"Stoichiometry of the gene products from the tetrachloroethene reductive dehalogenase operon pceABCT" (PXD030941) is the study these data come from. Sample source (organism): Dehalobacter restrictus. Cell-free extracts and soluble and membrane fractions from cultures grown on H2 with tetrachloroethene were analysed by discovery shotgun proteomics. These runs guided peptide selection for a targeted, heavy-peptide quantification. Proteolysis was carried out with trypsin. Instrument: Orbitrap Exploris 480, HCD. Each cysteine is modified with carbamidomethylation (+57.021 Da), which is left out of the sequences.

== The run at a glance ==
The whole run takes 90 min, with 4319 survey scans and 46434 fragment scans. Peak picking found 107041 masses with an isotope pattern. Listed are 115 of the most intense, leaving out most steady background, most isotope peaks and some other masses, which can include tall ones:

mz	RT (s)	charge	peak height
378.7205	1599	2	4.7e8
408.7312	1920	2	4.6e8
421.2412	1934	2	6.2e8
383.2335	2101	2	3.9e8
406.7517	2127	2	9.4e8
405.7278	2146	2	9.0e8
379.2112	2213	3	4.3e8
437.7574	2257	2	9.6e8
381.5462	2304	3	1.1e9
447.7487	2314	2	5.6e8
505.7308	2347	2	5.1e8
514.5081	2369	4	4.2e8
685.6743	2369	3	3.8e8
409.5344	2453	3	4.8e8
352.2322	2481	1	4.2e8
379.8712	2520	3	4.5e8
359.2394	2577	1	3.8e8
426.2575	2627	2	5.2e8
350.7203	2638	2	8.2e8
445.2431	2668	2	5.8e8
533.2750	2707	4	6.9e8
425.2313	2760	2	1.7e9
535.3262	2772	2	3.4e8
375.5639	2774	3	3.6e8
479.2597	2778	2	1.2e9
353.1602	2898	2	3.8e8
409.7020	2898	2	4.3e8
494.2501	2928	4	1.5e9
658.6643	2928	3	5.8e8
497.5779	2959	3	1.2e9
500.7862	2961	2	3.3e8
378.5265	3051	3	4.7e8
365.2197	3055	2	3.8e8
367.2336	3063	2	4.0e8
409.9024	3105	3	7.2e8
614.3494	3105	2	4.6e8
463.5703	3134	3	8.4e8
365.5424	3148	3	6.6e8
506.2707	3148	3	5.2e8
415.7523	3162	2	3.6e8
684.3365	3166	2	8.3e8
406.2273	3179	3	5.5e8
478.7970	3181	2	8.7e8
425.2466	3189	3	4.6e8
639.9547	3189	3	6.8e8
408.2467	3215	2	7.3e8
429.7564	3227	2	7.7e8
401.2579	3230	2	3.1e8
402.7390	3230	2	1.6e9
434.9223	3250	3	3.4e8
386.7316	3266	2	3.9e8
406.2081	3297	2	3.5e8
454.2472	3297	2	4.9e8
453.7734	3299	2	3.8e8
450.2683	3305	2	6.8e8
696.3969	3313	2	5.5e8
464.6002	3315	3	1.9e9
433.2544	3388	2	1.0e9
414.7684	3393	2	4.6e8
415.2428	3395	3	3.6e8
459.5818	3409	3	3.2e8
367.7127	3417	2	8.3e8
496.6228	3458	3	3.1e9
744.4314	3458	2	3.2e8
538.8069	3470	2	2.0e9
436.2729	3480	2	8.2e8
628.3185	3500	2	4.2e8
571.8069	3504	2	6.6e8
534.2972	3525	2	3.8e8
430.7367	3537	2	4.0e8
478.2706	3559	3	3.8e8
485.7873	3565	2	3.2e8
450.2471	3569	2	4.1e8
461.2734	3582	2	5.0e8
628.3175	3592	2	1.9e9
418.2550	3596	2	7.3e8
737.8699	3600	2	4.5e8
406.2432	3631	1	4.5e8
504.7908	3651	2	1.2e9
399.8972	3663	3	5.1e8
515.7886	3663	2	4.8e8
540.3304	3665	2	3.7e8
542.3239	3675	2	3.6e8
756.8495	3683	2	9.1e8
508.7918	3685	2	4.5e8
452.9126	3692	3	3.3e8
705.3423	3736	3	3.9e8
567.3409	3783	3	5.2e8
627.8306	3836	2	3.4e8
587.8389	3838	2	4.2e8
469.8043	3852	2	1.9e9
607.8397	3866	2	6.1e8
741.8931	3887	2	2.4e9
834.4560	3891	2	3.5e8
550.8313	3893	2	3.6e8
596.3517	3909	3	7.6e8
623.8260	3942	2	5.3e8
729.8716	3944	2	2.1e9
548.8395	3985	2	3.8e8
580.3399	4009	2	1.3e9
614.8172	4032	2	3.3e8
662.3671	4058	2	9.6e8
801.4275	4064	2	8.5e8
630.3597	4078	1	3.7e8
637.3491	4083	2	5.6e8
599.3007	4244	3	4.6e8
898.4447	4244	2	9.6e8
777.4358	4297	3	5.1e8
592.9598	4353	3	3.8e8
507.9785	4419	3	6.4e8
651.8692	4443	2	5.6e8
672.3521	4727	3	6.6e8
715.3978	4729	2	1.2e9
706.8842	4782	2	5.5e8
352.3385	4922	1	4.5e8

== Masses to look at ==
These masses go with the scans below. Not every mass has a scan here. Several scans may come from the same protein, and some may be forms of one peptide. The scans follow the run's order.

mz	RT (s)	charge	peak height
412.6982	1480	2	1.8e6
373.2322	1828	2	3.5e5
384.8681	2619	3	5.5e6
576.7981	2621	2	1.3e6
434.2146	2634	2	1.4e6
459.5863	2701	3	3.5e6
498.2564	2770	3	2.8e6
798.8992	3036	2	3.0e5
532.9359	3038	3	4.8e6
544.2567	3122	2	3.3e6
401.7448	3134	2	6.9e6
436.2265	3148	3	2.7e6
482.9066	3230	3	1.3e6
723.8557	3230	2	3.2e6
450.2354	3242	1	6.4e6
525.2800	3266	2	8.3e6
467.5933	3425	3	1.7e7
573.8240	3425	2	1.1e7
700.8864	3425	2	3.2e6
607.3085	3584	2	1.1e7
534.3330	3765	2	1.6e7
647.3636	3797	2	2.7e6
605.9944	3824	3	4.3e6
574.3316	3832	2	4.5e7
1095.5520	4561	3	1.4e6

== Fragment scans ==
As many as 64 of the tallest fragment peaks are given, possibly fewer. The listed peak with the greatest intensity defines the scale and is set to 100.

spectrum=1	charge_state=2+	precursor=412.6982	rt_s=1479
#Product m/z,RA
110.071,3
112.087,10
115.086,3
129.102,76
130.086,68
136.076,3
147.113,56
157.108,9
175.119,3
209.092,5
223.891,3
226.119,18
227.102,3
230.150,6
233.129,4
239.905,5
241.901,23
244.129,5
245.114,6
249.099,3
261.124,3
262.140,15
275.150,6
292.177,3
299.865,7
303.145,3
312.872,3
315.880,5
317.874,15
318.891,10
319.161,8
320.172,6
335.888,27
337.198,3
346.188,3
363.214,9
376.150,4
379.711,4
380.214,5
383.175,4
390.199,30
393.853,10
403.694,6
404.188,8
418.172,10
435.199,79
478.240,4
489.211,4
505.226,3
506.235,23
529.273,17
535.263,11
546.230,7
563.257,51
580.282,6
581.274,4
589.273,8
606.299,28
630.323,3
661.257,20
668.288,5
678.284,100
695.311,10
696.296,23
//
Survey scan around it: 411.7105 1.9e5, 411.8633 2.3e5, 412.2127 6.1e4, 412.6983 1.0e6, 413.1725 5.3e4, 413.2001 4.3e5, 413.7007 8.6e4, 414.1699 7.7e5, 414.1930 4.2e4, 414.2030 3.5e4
Peak labels: imm(R-17) (112.087), y1-18 (129.102), y1-17 (130.086), imm(Y) (136.076), y1 (147.113), y2-18 (244.129), y2-17 (245.114), y2 (262.140), a2 (292.177), b2-17 (303.145), y3 (319.161), b2 (320.172), y4 (390.199), p-18^2 (403.694), p-17^2 (404.188), b3-17 (418.172), b3 (435.199), a4 (478.240), b4-17 (489.211), y5 (505.226), b4 (506.235), a5 (535.263), b5-17 (546.230), b5 (563.257), b6-17 (661.257), y6 (668.288), b6 (678.284)
Peptide: RYDAGDK - high
Source protein: UTP--glucose-1-phosphate uridylyltransferase (galU, A0A857DJY5)

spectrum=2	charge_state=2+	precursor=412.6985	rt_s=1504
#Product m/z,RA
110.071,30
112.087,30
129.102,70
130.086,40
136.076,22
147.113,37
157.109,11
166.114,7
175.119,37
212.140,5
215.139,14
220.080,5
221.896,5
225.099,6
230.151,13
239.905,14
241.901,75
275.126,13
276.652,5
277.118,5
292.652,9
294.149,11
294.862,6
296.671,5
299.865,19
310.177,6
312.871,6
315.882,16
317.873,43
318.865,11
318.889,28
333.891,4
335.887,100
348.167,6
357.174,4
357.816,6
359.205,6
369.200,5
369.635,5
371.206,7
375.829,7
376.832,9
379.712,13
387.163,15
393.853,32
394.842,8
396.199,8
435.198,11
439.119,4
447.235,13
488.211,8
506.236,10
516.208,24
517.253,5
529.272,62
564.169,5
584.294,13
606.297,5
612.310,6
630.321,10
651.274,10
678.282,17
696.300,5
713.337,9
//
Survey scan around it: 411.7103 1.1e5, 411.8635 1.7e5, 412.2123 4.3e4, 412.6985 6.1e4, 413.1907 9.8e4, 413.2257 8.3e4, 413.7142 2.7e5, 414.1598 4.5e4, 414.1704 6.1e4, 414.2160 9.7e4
The same precursor as scan 1 and at about the same time. The peaks in common include scan 1's b3, b4, b6 and y1.
Peak labels: imm(R-17) (112.087), y1-18 (129.102), y1-17 (130.086), imm(Y) (136.076), y1 (147.113), b3 (435.198), b4 (506.236), y6-17 (651.274), b6 (678.282)
Peptide: RYDAGDK - medium
Source protein: UTP--glucose-1-phosphate uridylyltransferase (galU, A0A857DJY5), if the peptide is right

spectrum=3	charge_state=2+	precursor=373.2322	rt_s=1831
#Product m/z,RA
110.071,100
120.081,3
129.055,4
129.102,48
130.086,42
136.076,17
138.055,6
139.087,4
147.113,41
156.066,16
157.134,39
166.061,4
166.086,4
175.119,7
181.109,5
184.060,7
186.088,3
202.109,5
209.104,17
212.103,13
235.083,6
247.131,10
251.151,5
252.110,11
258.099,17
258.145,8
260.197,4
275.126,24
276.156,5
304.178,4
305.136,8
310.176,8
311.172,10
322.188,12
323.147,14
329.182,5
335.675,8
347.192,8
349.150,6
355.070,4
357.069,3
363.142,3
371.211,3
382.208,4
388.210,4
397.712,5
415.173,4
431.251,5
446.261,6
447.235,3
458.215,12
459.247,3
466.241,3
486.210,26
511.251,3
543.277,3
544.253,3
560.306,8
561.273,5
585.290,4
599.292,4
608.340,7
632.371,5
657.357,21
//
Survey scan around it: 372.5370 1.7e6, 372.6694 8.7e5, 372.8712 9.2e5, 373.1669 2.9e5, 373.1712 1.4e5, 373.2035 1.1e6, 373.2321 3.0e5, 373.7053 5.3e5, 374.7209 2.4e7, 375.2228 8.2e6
Peak labels: nothing assigned
Peptide: unknown

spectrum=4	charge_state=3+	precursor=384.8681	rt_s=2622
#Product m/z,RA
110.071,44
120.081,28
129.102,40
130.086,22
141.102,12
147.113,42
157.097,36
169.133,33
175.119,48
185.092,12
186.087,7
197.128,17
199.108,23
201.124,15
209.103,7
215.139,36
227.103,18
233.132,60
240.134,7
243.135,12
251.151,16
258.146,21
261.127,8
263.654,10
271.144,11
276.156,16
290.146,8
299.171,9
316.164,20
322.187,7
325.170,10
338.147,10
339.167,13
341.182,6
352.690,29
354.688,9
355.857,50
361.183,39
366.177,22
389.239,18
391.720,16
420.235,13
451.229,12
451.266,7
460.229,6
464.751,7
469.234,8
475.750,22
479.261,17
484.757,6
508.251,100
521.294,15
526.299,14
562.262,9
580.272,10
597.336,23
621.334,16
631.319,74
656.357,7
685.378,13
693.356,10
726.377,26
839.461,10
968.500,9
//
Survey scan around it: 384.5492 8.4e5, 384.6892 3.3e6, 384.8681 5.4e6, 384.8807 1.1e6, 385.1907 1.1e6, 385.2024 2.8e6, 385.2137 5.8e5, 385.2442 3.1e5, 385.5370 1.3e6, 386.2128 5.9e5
Peak labels: imm(H) (110.071), y1-18 (129.102), y1-17 (130.086), y1 (147.113), a2 (157.097), b2 (185.092), y2-18 (258.146), y4^2 (263.654), y2 (276.156), y5^2 (299.171), AHL internal (322.187), EAH internal (338.147), y6-18^2 (354.688), y9^3 (355.857), y3 (389.239), y7^2 (420.235), LEAH internal (451.229), y8-18^2 (475.750), y8^2 (484.757), y4 (526.299), y5 (597.336), y6 (726.377), y7 (839.461), y8 (968.500)
Peptide: SPELEAHLEK - high
Source protein: UTP--glucose-1-phosphate uridylyltransferase (galU, A0A857DJY5)

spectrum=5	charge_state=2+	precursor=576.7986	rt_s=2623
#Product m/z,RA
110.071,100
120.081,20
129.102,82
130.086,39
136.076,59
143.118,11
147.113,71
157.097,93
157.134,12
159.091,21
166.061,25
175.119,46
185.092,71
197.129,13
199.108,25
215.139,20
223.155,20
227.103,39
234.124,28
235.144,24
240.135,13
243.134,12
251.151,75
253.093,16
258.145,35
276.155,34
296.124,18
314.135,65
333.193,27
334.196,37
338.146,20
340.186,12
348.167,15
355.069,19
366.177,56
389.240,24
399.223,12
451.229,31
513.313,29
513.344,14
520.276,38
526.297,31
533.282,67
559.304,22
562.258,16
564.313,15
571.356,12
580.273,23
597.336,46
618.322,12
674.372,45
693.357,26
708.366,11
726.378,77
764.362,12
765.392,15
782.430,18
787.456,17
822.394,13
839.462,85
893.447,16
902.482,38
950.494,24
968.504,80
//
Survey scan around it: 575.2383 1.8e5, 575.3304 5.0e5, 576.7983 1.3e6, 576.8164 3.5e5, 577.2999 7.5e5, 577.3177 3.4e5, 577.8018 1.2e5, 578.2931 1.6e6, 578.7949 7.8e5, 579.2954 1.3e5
Same neutral mass as scan 4, in a different charge state and at about the same time. Shared peaks include that scan's y1, y2, y3, y4, y5, y6, y7 and y8.
Peak labels: imm(H) (110.071), y1-18 (129.102), y1-17 (130.086), y1 (147.113), a2 (157.097), b2 (185.092), PE-28 internal (199.108), EL-28 internal (215.139), PE internal (227.103), EL internal (243.134), y2-18 (258.145), y2 (276.155), b3-18 (296.124), b3 (314.135), EAH internal (338.146), PEL internal (340.186), y3 (389.240), LEAH internal (451.229), y4 (526.297), y9^2 (533.282), y5 (597.336), y6-18 (708.366), y6 (726.378), b7 (764.362), y7 (839.462), y8-18 (950.494), y8 (968.504)
Peptide: SPELEAHLEK - high
Source protein: UTP--glucose-1-phosphate uridylyltransferase (galU, A0A857DJY5)
Apparently also in the isolation window: LHDIPTTVEK [z=2] - b2 (251.151), b3 (366.177), y6 (674.372), y7 (787.456), y8 (902.482)

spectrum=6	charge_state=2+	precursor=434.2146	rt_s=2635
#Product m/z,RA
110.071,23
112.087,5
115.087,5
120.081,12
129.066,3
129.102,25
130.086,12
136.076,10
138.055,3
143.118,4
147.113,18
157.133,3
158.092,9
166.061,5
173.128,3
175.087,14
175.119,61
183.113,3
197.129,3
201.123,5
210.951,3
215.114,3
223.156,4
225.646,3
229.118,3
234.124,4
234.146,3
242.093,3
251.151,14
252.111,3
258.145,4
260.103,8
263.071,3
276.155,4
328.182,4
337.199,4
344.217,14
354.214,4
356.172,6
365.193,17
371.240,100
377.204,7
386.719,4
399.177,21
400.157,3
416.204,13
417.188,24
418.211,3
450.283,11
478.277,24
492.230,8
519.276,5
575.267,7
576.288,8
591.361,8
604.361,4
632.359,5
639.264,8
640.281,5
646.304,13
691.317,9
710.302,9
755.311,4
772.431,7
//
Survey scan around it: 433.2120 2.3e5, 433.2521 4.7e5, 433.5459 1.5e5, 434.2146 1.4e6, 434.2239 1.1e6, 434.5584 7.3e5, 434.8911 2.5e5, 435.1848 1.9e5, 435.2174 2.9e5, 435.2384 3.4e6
Peak labels: nothing assigned
Peptide: no peptide assigned
Part of the spectrum fits: IHGGILAM[+15.9949]DTEK [z=3] - y1 (147.113), b2 (251.151), y2 (276.155), b4 (365.193), y3 (377.204), b5 (478.277), y4 (492.230), b6 (591.361), y5 (639.264), y6 (710.302)

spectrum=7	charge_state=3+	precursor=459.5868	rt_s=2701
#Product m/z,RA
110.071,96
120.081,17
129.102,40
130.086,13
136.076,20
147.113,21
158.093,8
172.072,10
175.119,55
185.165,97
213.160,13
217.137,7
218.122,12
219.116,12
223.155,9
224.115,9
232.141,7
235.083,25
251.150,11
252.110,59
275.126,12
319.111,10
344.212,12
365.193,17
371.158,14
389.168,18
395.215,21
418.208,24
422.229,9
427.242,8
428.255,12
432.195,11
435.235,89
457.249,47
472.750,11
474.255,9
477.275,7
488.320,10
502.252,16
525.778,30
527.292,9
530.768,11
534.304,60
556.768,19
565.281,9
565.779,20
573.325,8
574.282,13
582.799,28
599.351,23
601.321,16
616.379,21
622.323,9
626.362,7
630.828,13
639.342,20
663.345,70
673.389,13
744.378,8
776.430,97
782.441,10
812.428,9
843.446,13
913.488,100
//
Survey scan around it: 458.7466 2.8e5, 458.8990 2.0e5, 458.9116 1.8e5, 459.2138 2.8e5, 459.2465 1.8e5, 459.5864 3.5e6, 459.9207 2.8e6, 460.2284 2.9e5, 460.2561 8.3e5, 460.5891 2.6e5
Peak labels: imm(H) (110.071), imm(Y) (136.076), y1-17 (158.093), y1 (175.119), a2 (185.165), b2 (213.160), y3^2 (218.122), HL-28 internal (223.155), NH-28 internal (224.115), HL internal (251.150), NH internal (252.110), HH internal (275.126), INH internal (365.193), NHH internal (389.168), y3-17 (418.208), b7^2 (422.229), y3 (435.235), y7^2 (457.249), INHH internal (502.252), y8^2 (525.778), y4 (534.304), a5 (573.325), y9-17^2 (574.282), y9^2 (582.799), b5 (601.321), y10-17^2 (630.828), y10^2 (639.342), y5 (663.345), y6 (776.430), b7 (843.446), y7 (913.488)
Peptide: VINHHLEVPYR - high
Source protein: Site-specific DNA-methyltransferase (GQ588_03690, A0A857DG63)

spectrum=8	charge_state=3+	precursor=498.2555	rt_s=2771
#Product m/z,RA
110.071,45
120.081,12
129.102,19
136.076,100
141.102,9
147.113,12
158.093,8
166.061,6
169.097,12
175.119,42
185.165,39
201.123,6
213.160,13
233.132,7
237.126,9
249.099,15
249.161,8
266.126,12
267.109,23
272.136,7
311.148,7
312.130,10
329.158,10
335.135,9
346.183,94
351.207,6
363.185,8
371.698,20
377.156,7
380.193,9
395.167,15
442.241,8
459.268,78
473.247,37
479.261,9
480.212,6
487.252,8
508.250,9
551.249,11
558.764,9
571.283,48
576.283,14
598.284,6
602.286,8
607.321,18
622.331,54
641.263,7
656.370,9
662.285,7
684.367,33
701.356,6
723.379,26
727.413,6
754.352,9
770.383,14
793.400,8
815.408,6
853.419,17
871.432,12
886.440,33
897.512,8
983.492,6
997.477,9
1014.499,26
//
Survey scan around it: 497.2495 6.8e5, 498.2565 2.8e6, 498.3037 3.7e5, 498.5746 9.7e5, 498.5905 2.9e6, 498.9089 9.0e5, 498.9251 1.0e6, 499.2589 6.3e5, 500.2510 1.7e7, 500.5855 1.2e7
Peak labels: imm(H) (110.071), imm(Y) (136.076), y1-17 (158.093), y1 (175.119), a2 (185.165), b2 (213.160), EH-18 internal (249.099), HQ internal (266.126), EH internal (267.109), y2-17 (272.136), y3-17 (329.158), y3 (346.183), EHQ-18 internal (377.156), LEH internal (380.193), EHQ internal (395.167), y4-17 (442.241), y4 (459.268), b4 (479.261), LEHQ internal (508.250), y9^2 (576.283), b5 (607.321), y5 (622.331), y6 (723.379), b6 (770.383), b7-18 (853.419), b7 (871.432), y7 (886.440), y8-17 (997.477), y8 (1014.499)
Peptide: VLEHQYTYIGNR - high
Source protein: Site-specific DNA-methyltransferase (GQ588_03690, A0A857DG63)
Apparently also in the isolation window: VRDAEIMQAAM[+15.9949]DK [z=3] - y1 (147.113), y4 (480.212), y5 (551.249), b5 (571.283), b6 (684.367), b7 (815.408)

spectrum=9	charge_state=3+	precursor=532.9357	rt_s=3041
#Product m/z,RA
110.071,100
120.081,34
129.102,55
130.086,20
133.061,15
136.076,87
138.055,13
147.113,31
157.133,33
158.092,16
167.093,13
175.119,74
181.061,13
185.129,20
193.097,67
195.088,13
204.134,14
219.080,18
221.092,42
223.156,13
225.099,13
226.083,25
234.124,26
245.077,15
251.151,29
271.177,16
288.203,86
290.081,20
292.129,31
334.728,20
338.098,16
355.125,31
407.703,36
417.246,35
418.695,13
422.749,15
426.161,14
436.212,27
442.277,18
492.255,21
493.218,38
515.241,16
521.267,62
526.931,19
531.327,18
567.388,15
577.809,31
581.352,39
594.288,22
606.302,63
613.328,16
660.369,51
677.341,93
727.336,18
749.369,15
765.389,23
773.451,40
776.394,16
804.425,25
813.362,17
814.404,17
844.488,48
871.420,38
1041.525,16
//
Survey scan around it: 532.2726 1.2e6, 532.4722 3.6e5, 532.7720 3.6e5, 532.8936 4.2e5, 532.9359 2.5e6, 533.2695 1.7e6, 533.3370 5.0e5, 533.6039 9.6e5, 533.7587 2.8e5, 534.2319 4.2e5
Peak labels: imm(H) (110.071), y1-17 (158.092), y1 (175.119), b2-18 (225.099), b2-17 (226.083), b3-17 (355.125), y7^2 (407.703), b4-17 (426.161), y8^2 (436.212), y4 (493.218), y10^2 (521.267), p-18^3 (526.931), y11^2 (577.809), y5 (606.302), y12^2 (613.328), y6 (677.341), b8-18 (765.389), y7 (814.404), y8 (871.420), y10 (1041.525)
Peptide: QNEALGLGHAISCAR - high
Source protein: UTP--glucose-1-phosphate uridylyltransferase (galU, A0A857DJY5)

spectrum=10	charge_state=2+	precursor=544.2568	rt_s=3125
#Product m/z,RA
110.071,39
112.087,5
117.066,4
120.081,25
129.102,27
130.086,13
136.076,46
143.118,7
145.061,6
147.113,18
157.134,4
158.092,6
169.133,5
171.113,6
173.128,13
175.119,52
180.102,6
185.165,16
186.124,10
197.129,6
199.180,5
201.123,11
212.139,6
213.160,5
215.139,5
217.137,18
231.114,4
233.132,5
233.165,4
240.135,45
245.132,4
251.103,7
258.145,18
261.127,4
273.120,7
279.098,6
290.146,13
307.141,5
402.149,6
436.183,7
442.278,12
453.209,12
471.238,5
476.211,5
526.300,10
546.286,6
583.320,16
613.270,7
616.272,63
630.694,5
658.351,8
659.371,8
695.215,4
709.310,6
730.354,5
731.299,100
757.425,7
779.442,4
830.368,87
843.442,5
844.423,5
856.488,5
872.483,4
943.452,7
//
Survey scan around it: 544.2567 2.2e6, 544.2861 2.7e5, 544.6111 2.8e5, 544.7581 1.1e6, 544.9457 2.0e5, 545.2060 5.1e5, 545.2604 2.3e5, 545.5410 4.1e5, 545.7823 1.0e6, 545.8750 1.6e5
Peak labels: imm(R-17) (112.087), a2 (117.066), imm(Y) (136.076), b2 (145.061), y1-17 (158.092), SI-28 internal (173.128), y1 (175.119), IV-28 internal (185.165), SI internal (201.123), IV internal (213.160), b3-18 (240.135), DY-28 internal (251.103), b3 (258.145), y2-17 (273.120), DY internal (279.098), y2 (290.146), y3-17 (436.183), y3 (453.209), y4 (616.272), y5 (731.299), y6 (830.368), y7 (943.452)
Peptide: GSIVDYYDR - high
Source protein: UTP--glucose-1-phosphate uridylyltransferase (galU, A0A857DJY5)

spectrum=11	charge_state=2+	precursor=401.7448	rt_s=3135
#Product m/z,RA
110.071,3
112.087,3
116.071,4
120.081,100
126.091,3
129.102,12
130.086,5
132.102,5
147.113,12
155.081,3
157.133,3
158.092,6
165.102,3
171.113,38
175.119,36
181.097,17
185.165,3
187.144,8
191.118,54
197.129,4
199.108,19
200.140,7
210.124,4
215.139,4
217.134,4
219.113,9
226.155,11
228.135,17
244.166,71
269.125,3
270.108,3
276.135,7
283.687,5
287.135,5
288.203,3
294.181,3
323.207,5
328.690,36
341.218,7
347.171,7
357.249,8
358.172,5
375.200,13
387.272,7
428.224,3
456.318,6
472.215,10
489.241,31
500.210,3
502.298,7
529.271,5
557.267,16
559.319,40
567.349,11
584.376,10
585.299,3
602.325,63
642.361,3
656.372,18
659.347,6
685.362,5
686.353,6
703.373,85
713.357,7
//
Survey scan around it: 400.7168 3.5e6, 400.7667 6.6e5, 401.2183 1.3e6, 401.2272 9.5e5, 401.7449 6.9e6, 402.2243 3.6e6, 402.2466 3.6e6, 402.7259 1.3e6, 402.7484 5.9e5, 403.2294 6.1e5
Peak labels: imm(F) (120.081), y1-18 (129.102), y1-17 (130.086), y1 (147.113), a2 (191.118), b2 (219.113), y2-18 (226.155), y2 (244.166), QVI internal (341.218), b3 (347.171), y3 (357.249), FQV internal (375.200), b4-18 (428.224), y4 (456.318), b5 (559.319), y5-17 (567.349), y5 (584.376), b6 (656.372)
Peptide: AFQVIPK - fairly high
Source protein: Thiamine-binding protein (GQ588_06455, A0A857DHP1)

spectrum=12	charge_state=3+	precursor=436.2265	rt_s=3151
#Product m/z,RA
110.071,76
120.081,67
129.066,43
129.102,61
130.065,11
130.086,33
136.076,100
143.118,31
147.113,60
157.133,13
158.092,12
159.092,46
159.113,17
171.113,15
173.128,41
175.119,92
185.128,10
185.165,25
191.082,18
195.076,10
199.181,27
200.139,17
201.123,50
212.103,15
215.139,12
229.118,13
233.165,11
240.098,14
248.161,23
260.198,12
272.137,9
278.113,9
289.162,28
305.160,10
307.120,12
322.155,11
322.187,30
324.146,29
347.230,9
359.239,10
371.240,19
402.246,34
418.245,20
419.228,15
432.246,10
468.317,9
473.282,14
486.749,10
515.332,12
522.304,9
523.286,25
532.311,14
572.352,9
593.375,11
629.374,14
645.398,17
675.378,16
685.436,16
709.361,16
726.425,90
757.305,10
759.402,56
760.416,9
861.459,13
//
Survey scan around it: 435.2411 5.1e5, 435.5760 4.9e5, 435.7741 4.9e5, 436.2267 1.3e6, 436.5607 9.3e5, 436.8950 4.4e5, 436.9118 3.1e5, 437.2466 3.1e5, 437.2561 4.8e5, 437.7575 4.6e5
Peak labels: imm(H) (110.071), y1-17 (158.092), imm(W) (159.092), y1 (175.119), b2-18 (240.098), y2-17 (272.137), y2 (289.162), y3 (402.246), y7^2 (432.246), y4 (515.332), y5 (629.374), y6 (726.425)
Peptide: EQWHPNLLNR - high
Source protein: Site-specific DNA-methyltransferase (GQ588_03690, A0A857DG63)

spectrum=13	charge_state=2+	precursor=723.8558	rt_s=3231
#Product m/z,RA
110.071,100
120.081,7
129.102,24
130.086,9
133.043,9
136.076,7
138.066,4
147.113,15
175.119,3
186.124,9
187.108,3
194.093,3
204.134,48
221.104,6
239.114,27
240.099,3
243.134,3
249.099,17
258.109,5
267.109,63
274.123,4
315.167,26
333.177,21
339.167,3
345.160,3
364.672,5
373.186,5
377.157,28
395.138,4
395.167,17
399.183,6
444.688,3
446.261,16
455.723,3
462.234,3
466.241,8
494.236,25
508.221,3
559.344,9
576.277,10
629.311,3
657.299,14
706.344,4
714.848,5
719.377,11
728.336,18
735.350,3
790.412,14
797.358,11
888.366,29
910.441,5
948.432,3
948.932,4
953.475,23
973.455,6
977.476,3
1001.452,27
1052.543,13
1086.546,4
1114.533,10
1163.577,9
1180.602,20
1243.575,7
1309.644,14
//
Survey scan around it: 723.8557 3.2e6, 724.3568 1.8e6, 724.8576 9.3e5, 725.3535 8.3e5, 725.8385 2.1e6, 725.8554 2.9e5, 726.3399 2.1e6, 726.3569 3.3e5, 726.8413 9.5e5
Peak labels: imm(H) (110.071), y1-18 (129.102), y1-17 (130.086), imm(C(cam)) (133.043), imm(Y) (136.076), y1 (147.113), y2-18 (186.124), y2-17 (187.108), y2 (204.134), a2 (239.114), EQ-18 internal (240.099), LE internal (243.134), b2-18 (249.099), EQ internal (258.109), b2 (267.109), CL internal (274.123), y3-18 (315.167), y3 (333.177), ACL internal (345.160), b6^2 (364.672), b3-18 (377.157), YAC internal (395.138), b3 (395.167), b7^2 (444.688), y4 (446.261), QVYA internal (462.234), a4 (466.241), b4 (494.236), YACL internal (508.221), y5 (559.344), b5 (657.299), p-18^2 (714.848), y6 (719.377), b6 (728.336), y7 (790.412), b7 (888.366), y8 (953.475), a8 (973.455), b8 (1001.452), y9 (1052.543), a9 (1086.546), b9 (1114.533), y10-17 (1163.577), y10 (1180.602), b10 (1243.575), y11 (1309.644)
Peptide: HEQVYACLLEGK - high
Source protein: UTP--glucose-1-phosphate uridylyltransferase (galU, A0A857DJY5)

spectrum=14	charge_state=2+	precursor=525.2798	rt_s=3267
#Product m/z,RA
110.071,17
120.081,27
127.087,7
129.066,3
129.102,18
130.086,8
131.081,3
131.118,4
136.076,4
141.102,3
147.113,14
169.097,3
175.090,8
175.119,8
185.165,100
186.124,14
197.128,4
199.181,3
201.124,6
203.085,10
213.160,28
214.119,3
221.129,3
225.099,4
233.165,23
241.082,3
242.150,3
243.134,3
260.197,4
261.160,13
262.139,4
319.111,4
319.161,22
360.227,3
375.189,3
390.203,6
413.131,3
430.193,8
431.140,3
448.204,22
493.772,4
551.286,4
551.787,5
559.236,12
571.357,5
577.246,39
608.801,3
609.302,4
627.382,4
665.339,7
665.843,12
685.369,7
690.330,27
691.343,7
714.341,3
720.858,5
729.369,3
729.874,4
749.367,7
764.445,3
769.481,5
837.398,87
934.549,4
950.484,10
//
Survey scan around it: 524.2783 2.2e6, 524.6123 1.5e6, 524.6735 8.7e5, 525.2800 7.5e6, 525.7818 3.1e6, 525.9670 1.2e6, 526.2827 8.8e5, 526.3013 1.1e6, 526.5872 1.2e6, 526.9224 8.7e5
Peak labels: imm(F) (120.081), y1-18 (129.102), y1-17 (130.086), y1 (147.113), a2 (185.165), b2 (213.160), IF-28 internal (233.165), IE internal (243.134), IF internal (261.160), y2 (262.139), y3 (319.161), b3 (360.227), FIE internal (390.203), y4-18 (430.193), EEGD internal (431.140), y4 (448.204), y5-18 (559.236), y5 (577.246), y6 (690.330), y7 (837.398), y8 (950.484)
Peptide: VIFIEEGDK - high
Source protein: AbrB/MazE/SpoVT family DNA-binding domain-containing protein (GQ588_09065, A0A857DJV1)
Apparently also in the isolation window: IREEGEQATFETGVHGIHPELIR [z=5] - y1 (175.119), y5 (627.382), b6 (714.341), y6 (764.445), y8 (934.549)

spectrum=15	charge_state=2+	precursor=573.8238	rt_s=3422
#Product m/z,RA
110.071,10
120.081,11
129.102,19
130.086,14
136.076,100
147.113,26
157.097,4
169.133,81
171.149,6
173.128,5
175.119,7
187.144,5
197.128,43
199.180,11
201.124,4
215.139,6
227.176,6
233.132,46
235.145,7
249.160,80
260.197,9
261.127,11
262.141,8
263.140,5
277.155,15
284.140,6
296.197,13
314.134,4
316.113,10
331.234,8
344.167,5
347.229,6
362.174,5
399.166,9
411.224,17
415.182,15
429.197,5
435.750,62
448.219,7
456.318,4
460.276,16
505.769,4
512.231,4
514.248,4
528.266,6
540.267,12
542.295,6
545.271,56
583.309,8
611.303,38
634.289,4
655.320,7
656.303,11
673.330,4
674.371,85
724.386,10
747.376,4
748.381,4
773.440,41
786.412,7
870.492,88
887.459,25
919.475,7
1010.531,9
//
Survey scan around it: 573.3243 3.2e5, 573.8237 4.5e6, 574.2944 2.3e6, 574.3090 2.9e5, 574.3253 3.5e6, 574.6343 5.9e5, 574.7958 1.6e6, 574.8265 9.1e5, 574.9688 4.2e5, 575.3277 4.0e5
Peak labels: y1-18 (129.102), y1-17 (130.086), imm(Y) (136.076), y1 (147.113), PV-28 internal (169.133), PV internal (197.128), a2 (249.160), y2 (260.197), b2 (277.155), PVV internal (296.197), DEA internal (316.113), y3 (331.234), PVVD internal (411.224), VDEA internal (415.182), DEAI internal (429.197), y8^2 (435.750), y4 (460.276), PVVDE internal (540.267), PVVDEA internal (611.303), y6 (674.371), y7 (773.440), y8 (870.492), b8 (887.459)
Peptide: IYPVVDEAIK - fairly high
Source protein: Thiamine-binding protein (GQ588_06455, A0A857DHP1)
Apparently also in the isolation window: M[+15.9949]ITIQPWDK [z=2] - b2 (261.127), y2 (262.141), b3 (362.174), y3 (448.219), y4 (545.271), y5 (673.330), y6 (786.412)

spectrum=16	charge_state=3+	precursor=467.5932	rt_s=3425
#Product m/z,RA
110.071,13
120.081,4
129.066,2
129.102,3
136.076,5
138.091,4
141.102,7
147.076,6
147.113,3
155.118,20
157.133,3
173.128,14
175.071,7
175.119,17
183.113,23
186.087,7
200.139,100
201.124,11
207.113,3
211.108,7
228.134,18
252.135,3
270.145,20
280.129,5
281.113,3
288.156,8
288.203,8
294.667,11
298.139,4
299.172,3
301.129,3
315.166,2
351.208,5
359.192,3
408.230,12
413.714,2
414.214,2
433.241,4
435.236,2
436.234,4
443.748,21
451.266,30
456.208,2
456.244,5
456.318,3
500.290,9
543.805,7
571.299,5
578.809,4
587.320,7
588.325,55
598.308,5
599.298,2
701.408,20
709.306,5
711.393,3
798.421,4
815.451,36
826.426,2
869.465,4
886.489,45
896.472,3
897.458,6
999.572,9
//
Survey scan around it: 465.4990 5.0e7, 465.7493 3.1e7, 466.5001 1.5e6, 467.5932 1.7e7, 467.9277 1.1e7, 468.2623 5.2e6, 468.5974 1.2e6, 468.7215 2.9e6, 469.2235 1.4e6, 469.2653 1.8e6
Peak labels: imm(H) (110.071), imm(Y) (136.076), SS-28 internal (147.076), LS-28 internal (173.128), SS internal (175.071), y1 (175.119), LS-18 internal (183.113), AN internal (186.087), a2 (200.139), LS internal (201.124), b2-17 (211.108), b2 (228.134), LSS-18 internal (270.145), LSS internal (288.156), y2 (288.203), y4^2 (294.667), b3-17 (298.139), LAN internal (299.172), HY internal (301.129), b3 (315.166), y5^2 (351.208), SSLA internal (359.192), y6^2 (408.230), IHY internal (414.214), y7-17^2 (435.236), y7^2 (443.748), y3 (451.266), y8^2 (500.290), y9^2 (543.805), y4-17 (571.299), y10-17^2 (578.809), y10^2 (587.320), y4 (588.325), y5 (701.408), y6-17 (798.421), y6 (815.451), y7-17 (869.465), y7 (886.489), y8 (999.572)
Peptide: NLSSLANIHYIR - high
Source protein: UTP--glucose-1-phosphate uridylyltransferase (galU, A0A857DJY5)

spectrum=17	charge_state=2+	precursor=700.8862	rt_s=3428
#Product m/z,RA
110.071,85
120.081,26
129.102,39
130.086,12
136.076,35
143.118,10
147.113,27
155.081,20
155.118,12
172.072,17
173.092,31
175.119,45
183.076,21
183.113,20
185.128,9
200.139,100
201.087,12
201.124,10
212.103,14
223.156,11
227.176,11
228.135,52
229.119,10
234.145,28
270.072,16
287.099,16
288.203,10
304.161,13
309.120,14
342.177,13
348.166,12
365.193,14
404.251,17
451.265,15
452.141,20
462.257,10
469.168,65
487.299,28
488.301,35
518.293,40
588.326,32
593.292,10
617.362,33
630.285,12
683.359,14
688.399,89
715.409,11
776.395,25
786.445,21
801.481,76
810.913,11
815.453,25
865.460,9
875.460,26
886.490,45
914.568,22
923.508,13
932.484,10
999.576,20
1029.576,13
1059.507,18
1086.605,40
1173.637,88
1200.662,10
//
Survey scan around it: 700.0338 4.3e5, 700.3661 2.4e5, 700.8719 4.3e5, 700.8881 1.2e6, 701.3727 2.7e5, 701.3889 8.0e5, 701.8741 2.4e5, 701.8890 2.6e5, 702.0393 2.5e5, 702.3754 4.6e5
The same neutral mass as scan 16, at another charge and at about the same time. Shared peaks include scan 16's b2, y1, y2, y3, y4, y6, y7 and y8.
Peak labels: imm(H) (110.071), imm(Y) (136.076), y1 (175.119), a2 (200.139), b2 (228.135), y2 (288.203), NIH internal (365.193), y3 (451.265), y4 (588.326), y6 (815.453), y7 (886.490), y8 (999.576), y9 (1086.605), y10 (1173.637)
Peptide: NLSSLANIHYIR - high
Source protein: UTP--glucose-1-phosphate uridylyltransferase (galU, A0A857DJY5)

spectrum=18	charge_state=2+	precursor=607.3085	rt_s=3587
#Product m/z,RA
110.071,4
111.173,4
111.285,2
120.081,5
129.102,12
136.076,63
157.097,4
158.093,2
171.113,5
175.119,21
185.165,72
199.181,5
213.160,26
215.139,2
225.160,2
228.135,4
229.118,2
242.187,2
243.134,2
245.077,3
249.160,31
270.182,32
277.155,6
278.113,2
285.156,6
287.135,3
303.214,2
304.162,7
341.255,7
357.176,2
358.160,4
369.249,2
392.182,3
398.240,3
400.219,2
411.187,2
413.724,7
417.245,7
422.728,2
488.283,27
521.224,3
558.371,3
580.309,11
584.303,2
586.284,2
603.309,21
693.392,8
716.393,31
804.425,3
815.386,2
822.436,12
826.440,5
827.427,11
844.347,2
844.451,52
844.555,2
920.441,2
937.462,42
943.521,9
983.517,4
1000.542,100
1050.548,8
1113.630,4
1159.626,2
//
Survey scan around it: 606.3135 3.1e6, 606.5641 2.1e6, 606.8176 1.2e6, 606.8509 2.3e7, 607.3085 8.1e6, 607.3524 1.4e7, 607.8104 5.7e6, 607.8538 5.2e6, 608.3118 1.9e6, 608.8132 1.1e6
Peak labels: imm(Y) (136.076), y1-17 (158.093), y1 (175.119), a2 (249.160), b2 (277.155), y2-17 (287.135), y2 (304.162), LDE internal (358.160), b3 (392.182), y3-17 (400.219), y3 (417.245), b4 (521.224), y4 (580.309), y5 (693.392), y6-18 (804.425), y6 (822.436), y7-17 (920.441), y7 (937.462), y8 (1050.548)
Peptide: YLDELYLER - high
Source protein: UTP--glucose-1-phosphate uridylyltransferase (galU, A0A857DJY5)
Apparently also in the isolation window: VIGVQLDAIER [z=2] - b2 (213.160), b3 (270.182), b4 (369.249), y4 (488.283), y5 (603.309), y6 (716.393), y7 (844.451), y8 (943.521), y9 (1000.542), y10 (1113.630)

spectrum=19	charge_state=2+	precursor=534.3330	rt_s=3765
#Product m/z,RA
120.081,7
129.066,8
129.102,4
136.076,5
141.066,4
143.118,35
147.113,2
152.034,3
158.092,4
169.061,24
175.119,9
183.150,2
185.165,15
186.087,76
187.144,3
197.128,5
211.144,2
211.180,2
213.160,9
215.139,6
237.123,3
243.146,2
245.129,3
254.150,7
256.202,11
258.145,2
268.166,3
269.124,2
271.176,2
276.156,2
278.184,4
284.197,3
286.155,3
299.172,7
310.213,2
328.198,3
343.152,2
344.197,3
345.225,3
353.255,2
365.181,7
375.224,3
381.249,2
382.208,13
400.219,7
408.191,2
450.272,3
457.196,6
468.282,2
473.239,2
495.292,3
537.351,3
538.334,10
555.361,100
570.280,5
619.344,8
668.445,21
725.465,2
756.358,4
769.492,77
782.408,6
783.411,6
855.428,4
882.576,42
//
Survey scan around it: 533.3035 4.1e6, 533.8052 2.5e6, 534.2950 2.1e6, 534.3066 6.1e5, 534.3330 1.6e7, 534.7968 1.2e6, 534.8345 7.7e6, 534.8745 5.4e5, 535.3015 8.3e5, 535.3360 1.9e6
Peak labels: a2 (158.092), b2-17 (169.061), y1 (175.119), IP-28 internal (183.150), b2 (186.087), IT-28 internal (187.144), IT-18 internal (197.128), IP internal (211.144), IT internal (215.139), PIG internal (268.166), a3 (271.176), y5^2 (278.184), IGI internal (284.197), b3 (299.172), y3-17 (328.198), y3 (345.225), IPIG internal (381.249), b4-18 (382.208), b4 (400.219), b5-18 (495.292), y5-17 (538.334), y5 (555.361), y6 (668.445), y7 (769.492), y8 (882.576)
Peptide: GQITIPIGIR - high
Source protein: AbrB/MazE/SpoVT family DNA-binding domain-containing protein (GQ588_09065, A0A857DJV1)

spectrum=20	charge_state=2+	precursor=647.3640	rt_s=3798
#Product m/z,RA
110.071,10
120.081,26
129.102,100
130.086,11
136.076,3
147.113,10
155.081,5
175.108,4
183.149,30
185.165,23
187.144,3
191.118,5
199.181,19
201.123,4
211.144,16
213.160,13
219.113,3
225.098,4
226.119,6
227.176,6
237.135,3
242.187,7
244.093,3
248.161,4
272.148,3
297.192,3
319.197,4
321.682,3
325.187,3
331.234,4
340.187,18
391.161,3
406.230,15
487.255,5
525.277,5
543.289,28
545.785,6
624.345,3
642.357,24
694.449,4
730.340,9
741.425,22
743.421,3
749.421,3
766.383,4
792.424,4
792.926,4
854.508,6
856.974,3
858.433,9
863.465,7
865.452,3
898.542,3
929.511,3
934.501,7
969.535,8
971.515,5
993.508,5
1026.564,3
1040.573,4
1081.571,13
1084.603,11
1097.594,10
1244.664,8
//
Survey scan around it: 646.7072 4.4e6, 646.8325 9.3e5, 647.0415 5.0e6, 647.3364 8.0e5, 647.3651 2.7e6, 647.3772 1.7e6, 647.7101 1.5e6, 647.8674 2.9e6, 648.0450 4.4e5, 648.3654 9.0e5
Peak labels: imm(F) (120.081), y1-18 (129.102), y1-17 (130.086), y1 (147.113), a2 (185.165), b2 (213.160), y2-18 (242.187), y3 (331.234), y7 (749.421), y8 (863.465), y9 (934.501), y10 (1081.571)
Peptide: IVFANSSMIALK - high
Source protein: AbrB/MazE/SpoVT family DNA-binding domain-containing protein (GQ588_09065, A0A857DJV1)

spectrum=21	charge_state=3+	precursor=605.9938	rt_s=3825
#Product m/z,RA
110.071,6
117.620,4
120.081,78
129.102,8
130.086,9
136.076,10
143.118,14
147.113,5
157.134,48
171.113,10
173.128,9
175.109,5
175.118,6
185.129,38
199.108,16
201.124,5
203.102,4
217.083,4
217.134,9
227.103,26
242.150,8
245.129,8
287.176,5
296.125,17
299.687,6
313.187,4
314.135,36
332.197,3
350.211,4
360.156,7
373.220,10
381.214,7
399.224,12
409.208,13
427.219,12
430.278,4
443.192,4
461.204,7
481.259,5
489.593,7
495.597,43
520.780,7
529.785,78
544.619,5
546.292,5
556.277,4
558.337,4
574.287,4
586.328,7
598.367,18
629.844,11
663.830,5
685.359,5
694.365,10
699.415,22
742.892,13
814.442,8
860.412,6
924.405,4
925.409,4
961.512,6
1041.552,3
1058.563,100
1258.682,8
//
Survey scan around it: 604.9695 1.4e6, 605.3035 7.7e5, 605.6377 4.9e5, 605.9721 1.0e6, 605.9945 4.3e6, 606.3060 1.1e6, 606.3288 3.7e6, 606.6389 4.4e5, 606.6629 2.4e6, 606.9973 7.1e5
Peak labels: imm(F) (120.081), a2 (157.134), TP-28 internal (171.113), SI-28 internal (173.128), y1 (175.118), b2 (185.129), TP internal (199.108), SI internal (201.124), ES internal (217.083), FP-28 internal (217.134), PE internal (227.103), FP internal (245.129), PES-18 internal (296.125), y5^2 (299.687), PES internal (314.135), b3 (332.197), y6^2 (350.211), PFD internal (360.156), y3 (373.220), PESI internal (427.219), FPES internal (461.204), y8^2 (481.259), y13^3 (495.597), y9-18^2 (520.780), y9^2 (529.785), y14^3 (544.619), y10^2 (586.328), y5 (598.367), y11^2 (629.844), y12-18^2 (685.359), y12^2 (694.365), y6 (699.415), y13^2 (742.892), y7 (814.442), y8 (961.512), y9 (1058.563), y11 (1258.682)
Peptide: AIFPESIPFDTPKPTR - high
Source protein: Site-specific DNA-methyltransferase (GQ588_03690, A0A857DG63)

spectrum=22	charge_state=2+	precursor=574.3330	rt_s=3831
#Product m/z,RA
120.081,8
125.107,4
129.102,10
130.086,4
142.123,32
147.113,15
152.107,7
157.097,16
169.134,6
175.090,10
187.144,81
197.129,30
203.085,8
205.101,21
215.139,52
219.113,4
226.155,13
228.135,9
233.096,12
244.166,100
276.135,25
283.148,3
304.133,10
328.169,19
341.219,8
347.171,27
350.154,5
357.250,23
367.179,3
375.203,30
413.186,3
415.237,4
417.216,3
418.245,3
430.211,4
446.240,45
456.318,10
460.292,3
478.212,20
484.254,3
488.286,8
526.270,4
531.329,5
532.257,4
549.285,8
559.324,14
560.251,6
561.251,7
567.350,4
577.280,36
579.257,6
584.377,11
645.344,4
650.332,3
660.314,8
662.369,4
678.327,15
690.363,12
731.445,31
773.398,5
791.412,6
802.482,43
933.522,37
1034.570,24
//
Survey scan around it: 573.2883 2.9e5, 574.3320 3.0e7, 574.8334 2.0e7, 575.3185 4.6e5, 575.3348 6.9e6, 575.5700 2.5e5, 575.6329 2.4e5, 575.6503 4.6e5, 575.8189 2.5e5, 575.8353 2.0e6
Compared with scan 11, this peptide measures about 345.18 Da heavier. Shared peaks include scan 11's y1, y2, y3, y4 and y5.
Peak labels: imm(F) (120.081), y1-18 (129.102), y1-17 (130.086), y1 (147.113), MA-28 internal (175.090), a2 (187.144), b2-18 (197.129), MA internal (203.085), TM-28 internal (205.101), b2 (215.139), AF internal (219.113), y2-18 (226.155), QV internal (228.135), TM internal (233.096), y2 (244.166), FQ internal (276.135), TMA internal (304.133), b3-18 (328.169), QVI internal (341.219), AFQ internal (347.171), MAF internal (350.154), y3 (357.250), FQV internal (375.203), b4 (417.216), AFQV internal (446.240), y4 (456.318), MAFQ internal (478.212), FQVI internal (488.286), y5-17 (567.350), y5 (584.377), y6 (731.445), b7-18 (773.398), b7 (791.412), y7 (802.482), y8 (933.522), y9 (1034.570)
Peptide: ITMAFQVIPK - high
Source protein: Thiamine-binding protein (GQ588_06455, A0A857DHP1)

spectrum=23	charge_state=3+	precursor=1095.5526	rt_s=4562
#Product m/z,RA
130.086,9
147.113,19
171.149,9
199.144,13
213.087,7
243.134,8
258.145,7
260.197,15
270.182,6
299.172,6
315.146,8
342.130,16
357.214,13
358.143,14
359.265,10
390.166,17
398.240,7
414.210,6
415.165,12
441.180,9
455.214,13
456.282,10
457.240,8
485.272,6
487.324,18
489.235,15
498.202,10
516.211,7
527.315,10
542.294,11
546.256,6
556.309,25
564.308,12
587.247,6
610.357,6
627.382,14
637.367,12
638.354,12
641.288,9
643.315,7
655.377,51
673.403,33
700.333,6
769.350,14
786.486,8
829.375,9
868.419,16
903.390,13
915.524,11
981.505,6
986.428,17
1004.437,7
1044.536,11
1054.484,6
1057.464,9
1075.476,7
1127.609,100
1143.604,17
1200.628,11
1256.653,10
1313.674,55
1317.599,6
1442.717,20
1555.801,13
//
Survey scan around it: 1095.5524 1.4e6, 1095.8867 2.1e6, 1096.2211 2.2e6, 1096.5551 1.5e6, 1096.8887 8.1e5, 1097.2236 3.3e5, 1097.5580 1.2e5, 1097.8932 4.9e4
Peak labels: y1-17 (130.086), y1 (147.113), a2 (171.149), b2 (199.144), PD internal (213.087), LE internal (243.134), SGL internal (258.145), y2 (260.197), b3 (270.182), VAQ internal (299.172), WQ internal (315.146), EPD internal (342.130), PME internal (358.143), y3 (359.265), PYE internal (390.166), b4 (398.240), GPME internal (415.165), PDEI internal (455.214), b5 (485.272), y4 (487.324), PYEV internal (489.235), b6 (542.294), PYEVG internal (546.256), y9^2 (564.308), a7 (627.382), b7-18 (637.367), b7-17 (638.354), PMETAL internal (643.315), b7 (655.377), y5 (673.403), PDEIWQ internal (769.350), y6 (786.486), y7 (915.524), b10 (1044.536), y9 (1127.609), b11 (1143.604), b12 (1200.628), y10 (1256.653), y11 (1313.674), y12 (1442.717), y13 (1555.801)
Peptide: VVAQSGLPYEVGPMETALEGEPDEIWQVIK - high
Source protein: Thiamine-binding protein (GQ588_06455, A0A857DHP1)

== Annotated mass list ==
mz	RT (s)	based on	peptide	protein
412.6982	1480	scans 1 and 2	RYDAGDK	galU
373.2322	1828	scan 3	unknown	-
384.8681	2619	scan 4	SPELEAHLEK	galU
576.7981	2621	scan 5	SPELEAHLEK	galU
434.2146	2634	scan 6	unknown	-
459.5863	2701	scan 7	VINHHLEVPYR	Site-specific DNA-methyltransferase (A0A857DG63)
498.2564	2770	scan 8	VLEHQYTYIGNR	Site-specific DNA-methyltransferase (A0A857DG63)
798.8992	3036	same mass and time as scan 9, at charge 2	QNEALGLGHAISCAR	galU
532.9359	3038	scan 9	QNEALGLGHAISCAR	galU
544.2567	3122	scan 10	GSIVDYYDR	galU
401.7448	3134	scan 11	AFQVIPK	Thiamine-binding protein (A0A857DHP1)
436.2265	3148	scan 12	EQWHPNLLNR	Site-specific DNA-methyltransferase (A0A857DG63)
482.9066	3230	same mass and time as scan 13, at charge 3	HEQVYACLLEGK	galU
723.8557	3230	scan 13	HEQVYACLLEGK	galU
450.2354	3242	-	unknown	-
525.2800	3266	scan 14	VIFIEEGDK	AbrB/MazE/SpoVT family DNA-binding domain-containing protein (A0A857DJV1)
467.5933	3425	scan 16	NLSSLANIHYIR	galU
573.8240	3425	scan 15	IYPVVDEAIK	Thiamine-binding protein (A0A857DHP1)
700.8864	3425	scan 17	NLSSLANIHYIR	galU
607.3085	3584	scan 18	YLDELYLER	galU
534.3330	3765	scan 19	GQITIPIGIR	AbrB/MazE/SpoVT family DNA-binding domain-containing protein (A0A857DJV1)
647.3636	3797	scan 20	IVFANSSMIALK	AbrB/MazE/SpoVT family DNA-binding domain-containing protein (A0A857DJV1)
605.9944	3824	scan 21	AIFPESIPFDTPKPTR	Site-specific DNA-methyltransferase (A0A857DG63)
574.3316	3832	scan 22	ITMAFQVIPK	Thiamine-binding protein (A0A857DHP1)
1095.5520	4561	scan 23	VVAQSGLPYEVGPMETALEGEPDEIWQVIK	Thiamine-binding protein (A0A857DHP1)

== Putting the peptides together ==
- Scans 1, 4, 5, 9, 10, 13, 16, 17 and 18: 7 peptides of UTP--glucose-1-phosphate uridylyltransferase (galU, A0A857DJY5). These scans cover residues 61-79, 91-117, 239-257 and 281-289 of its 304 residues. Scan 2 may belong here too.
- Scans 7, 8, 12 and 21: 4 peptides of Site-specific DNA-methyltransferase (GQ588_03690, A0A857DG63). These scans cover residues 12-34, 194-203 and 320-335 of its 531 residues.
- Scans 11, 15, 22 and 23: 4 peptides of Thiamine-binding protein (GQ588_06455, A0A857DHP1). These scans cover residues 4-13 and 19-58 of its 95 residues.
- Scans 14, 19 and 20: 3 peptides of AbrB/MazE/SpoVT family DNA-binding domain-containing protein (GQ588_09065, A0A857DJV1). These scans cover residues 10-19 and 30-50 of its 91 residues.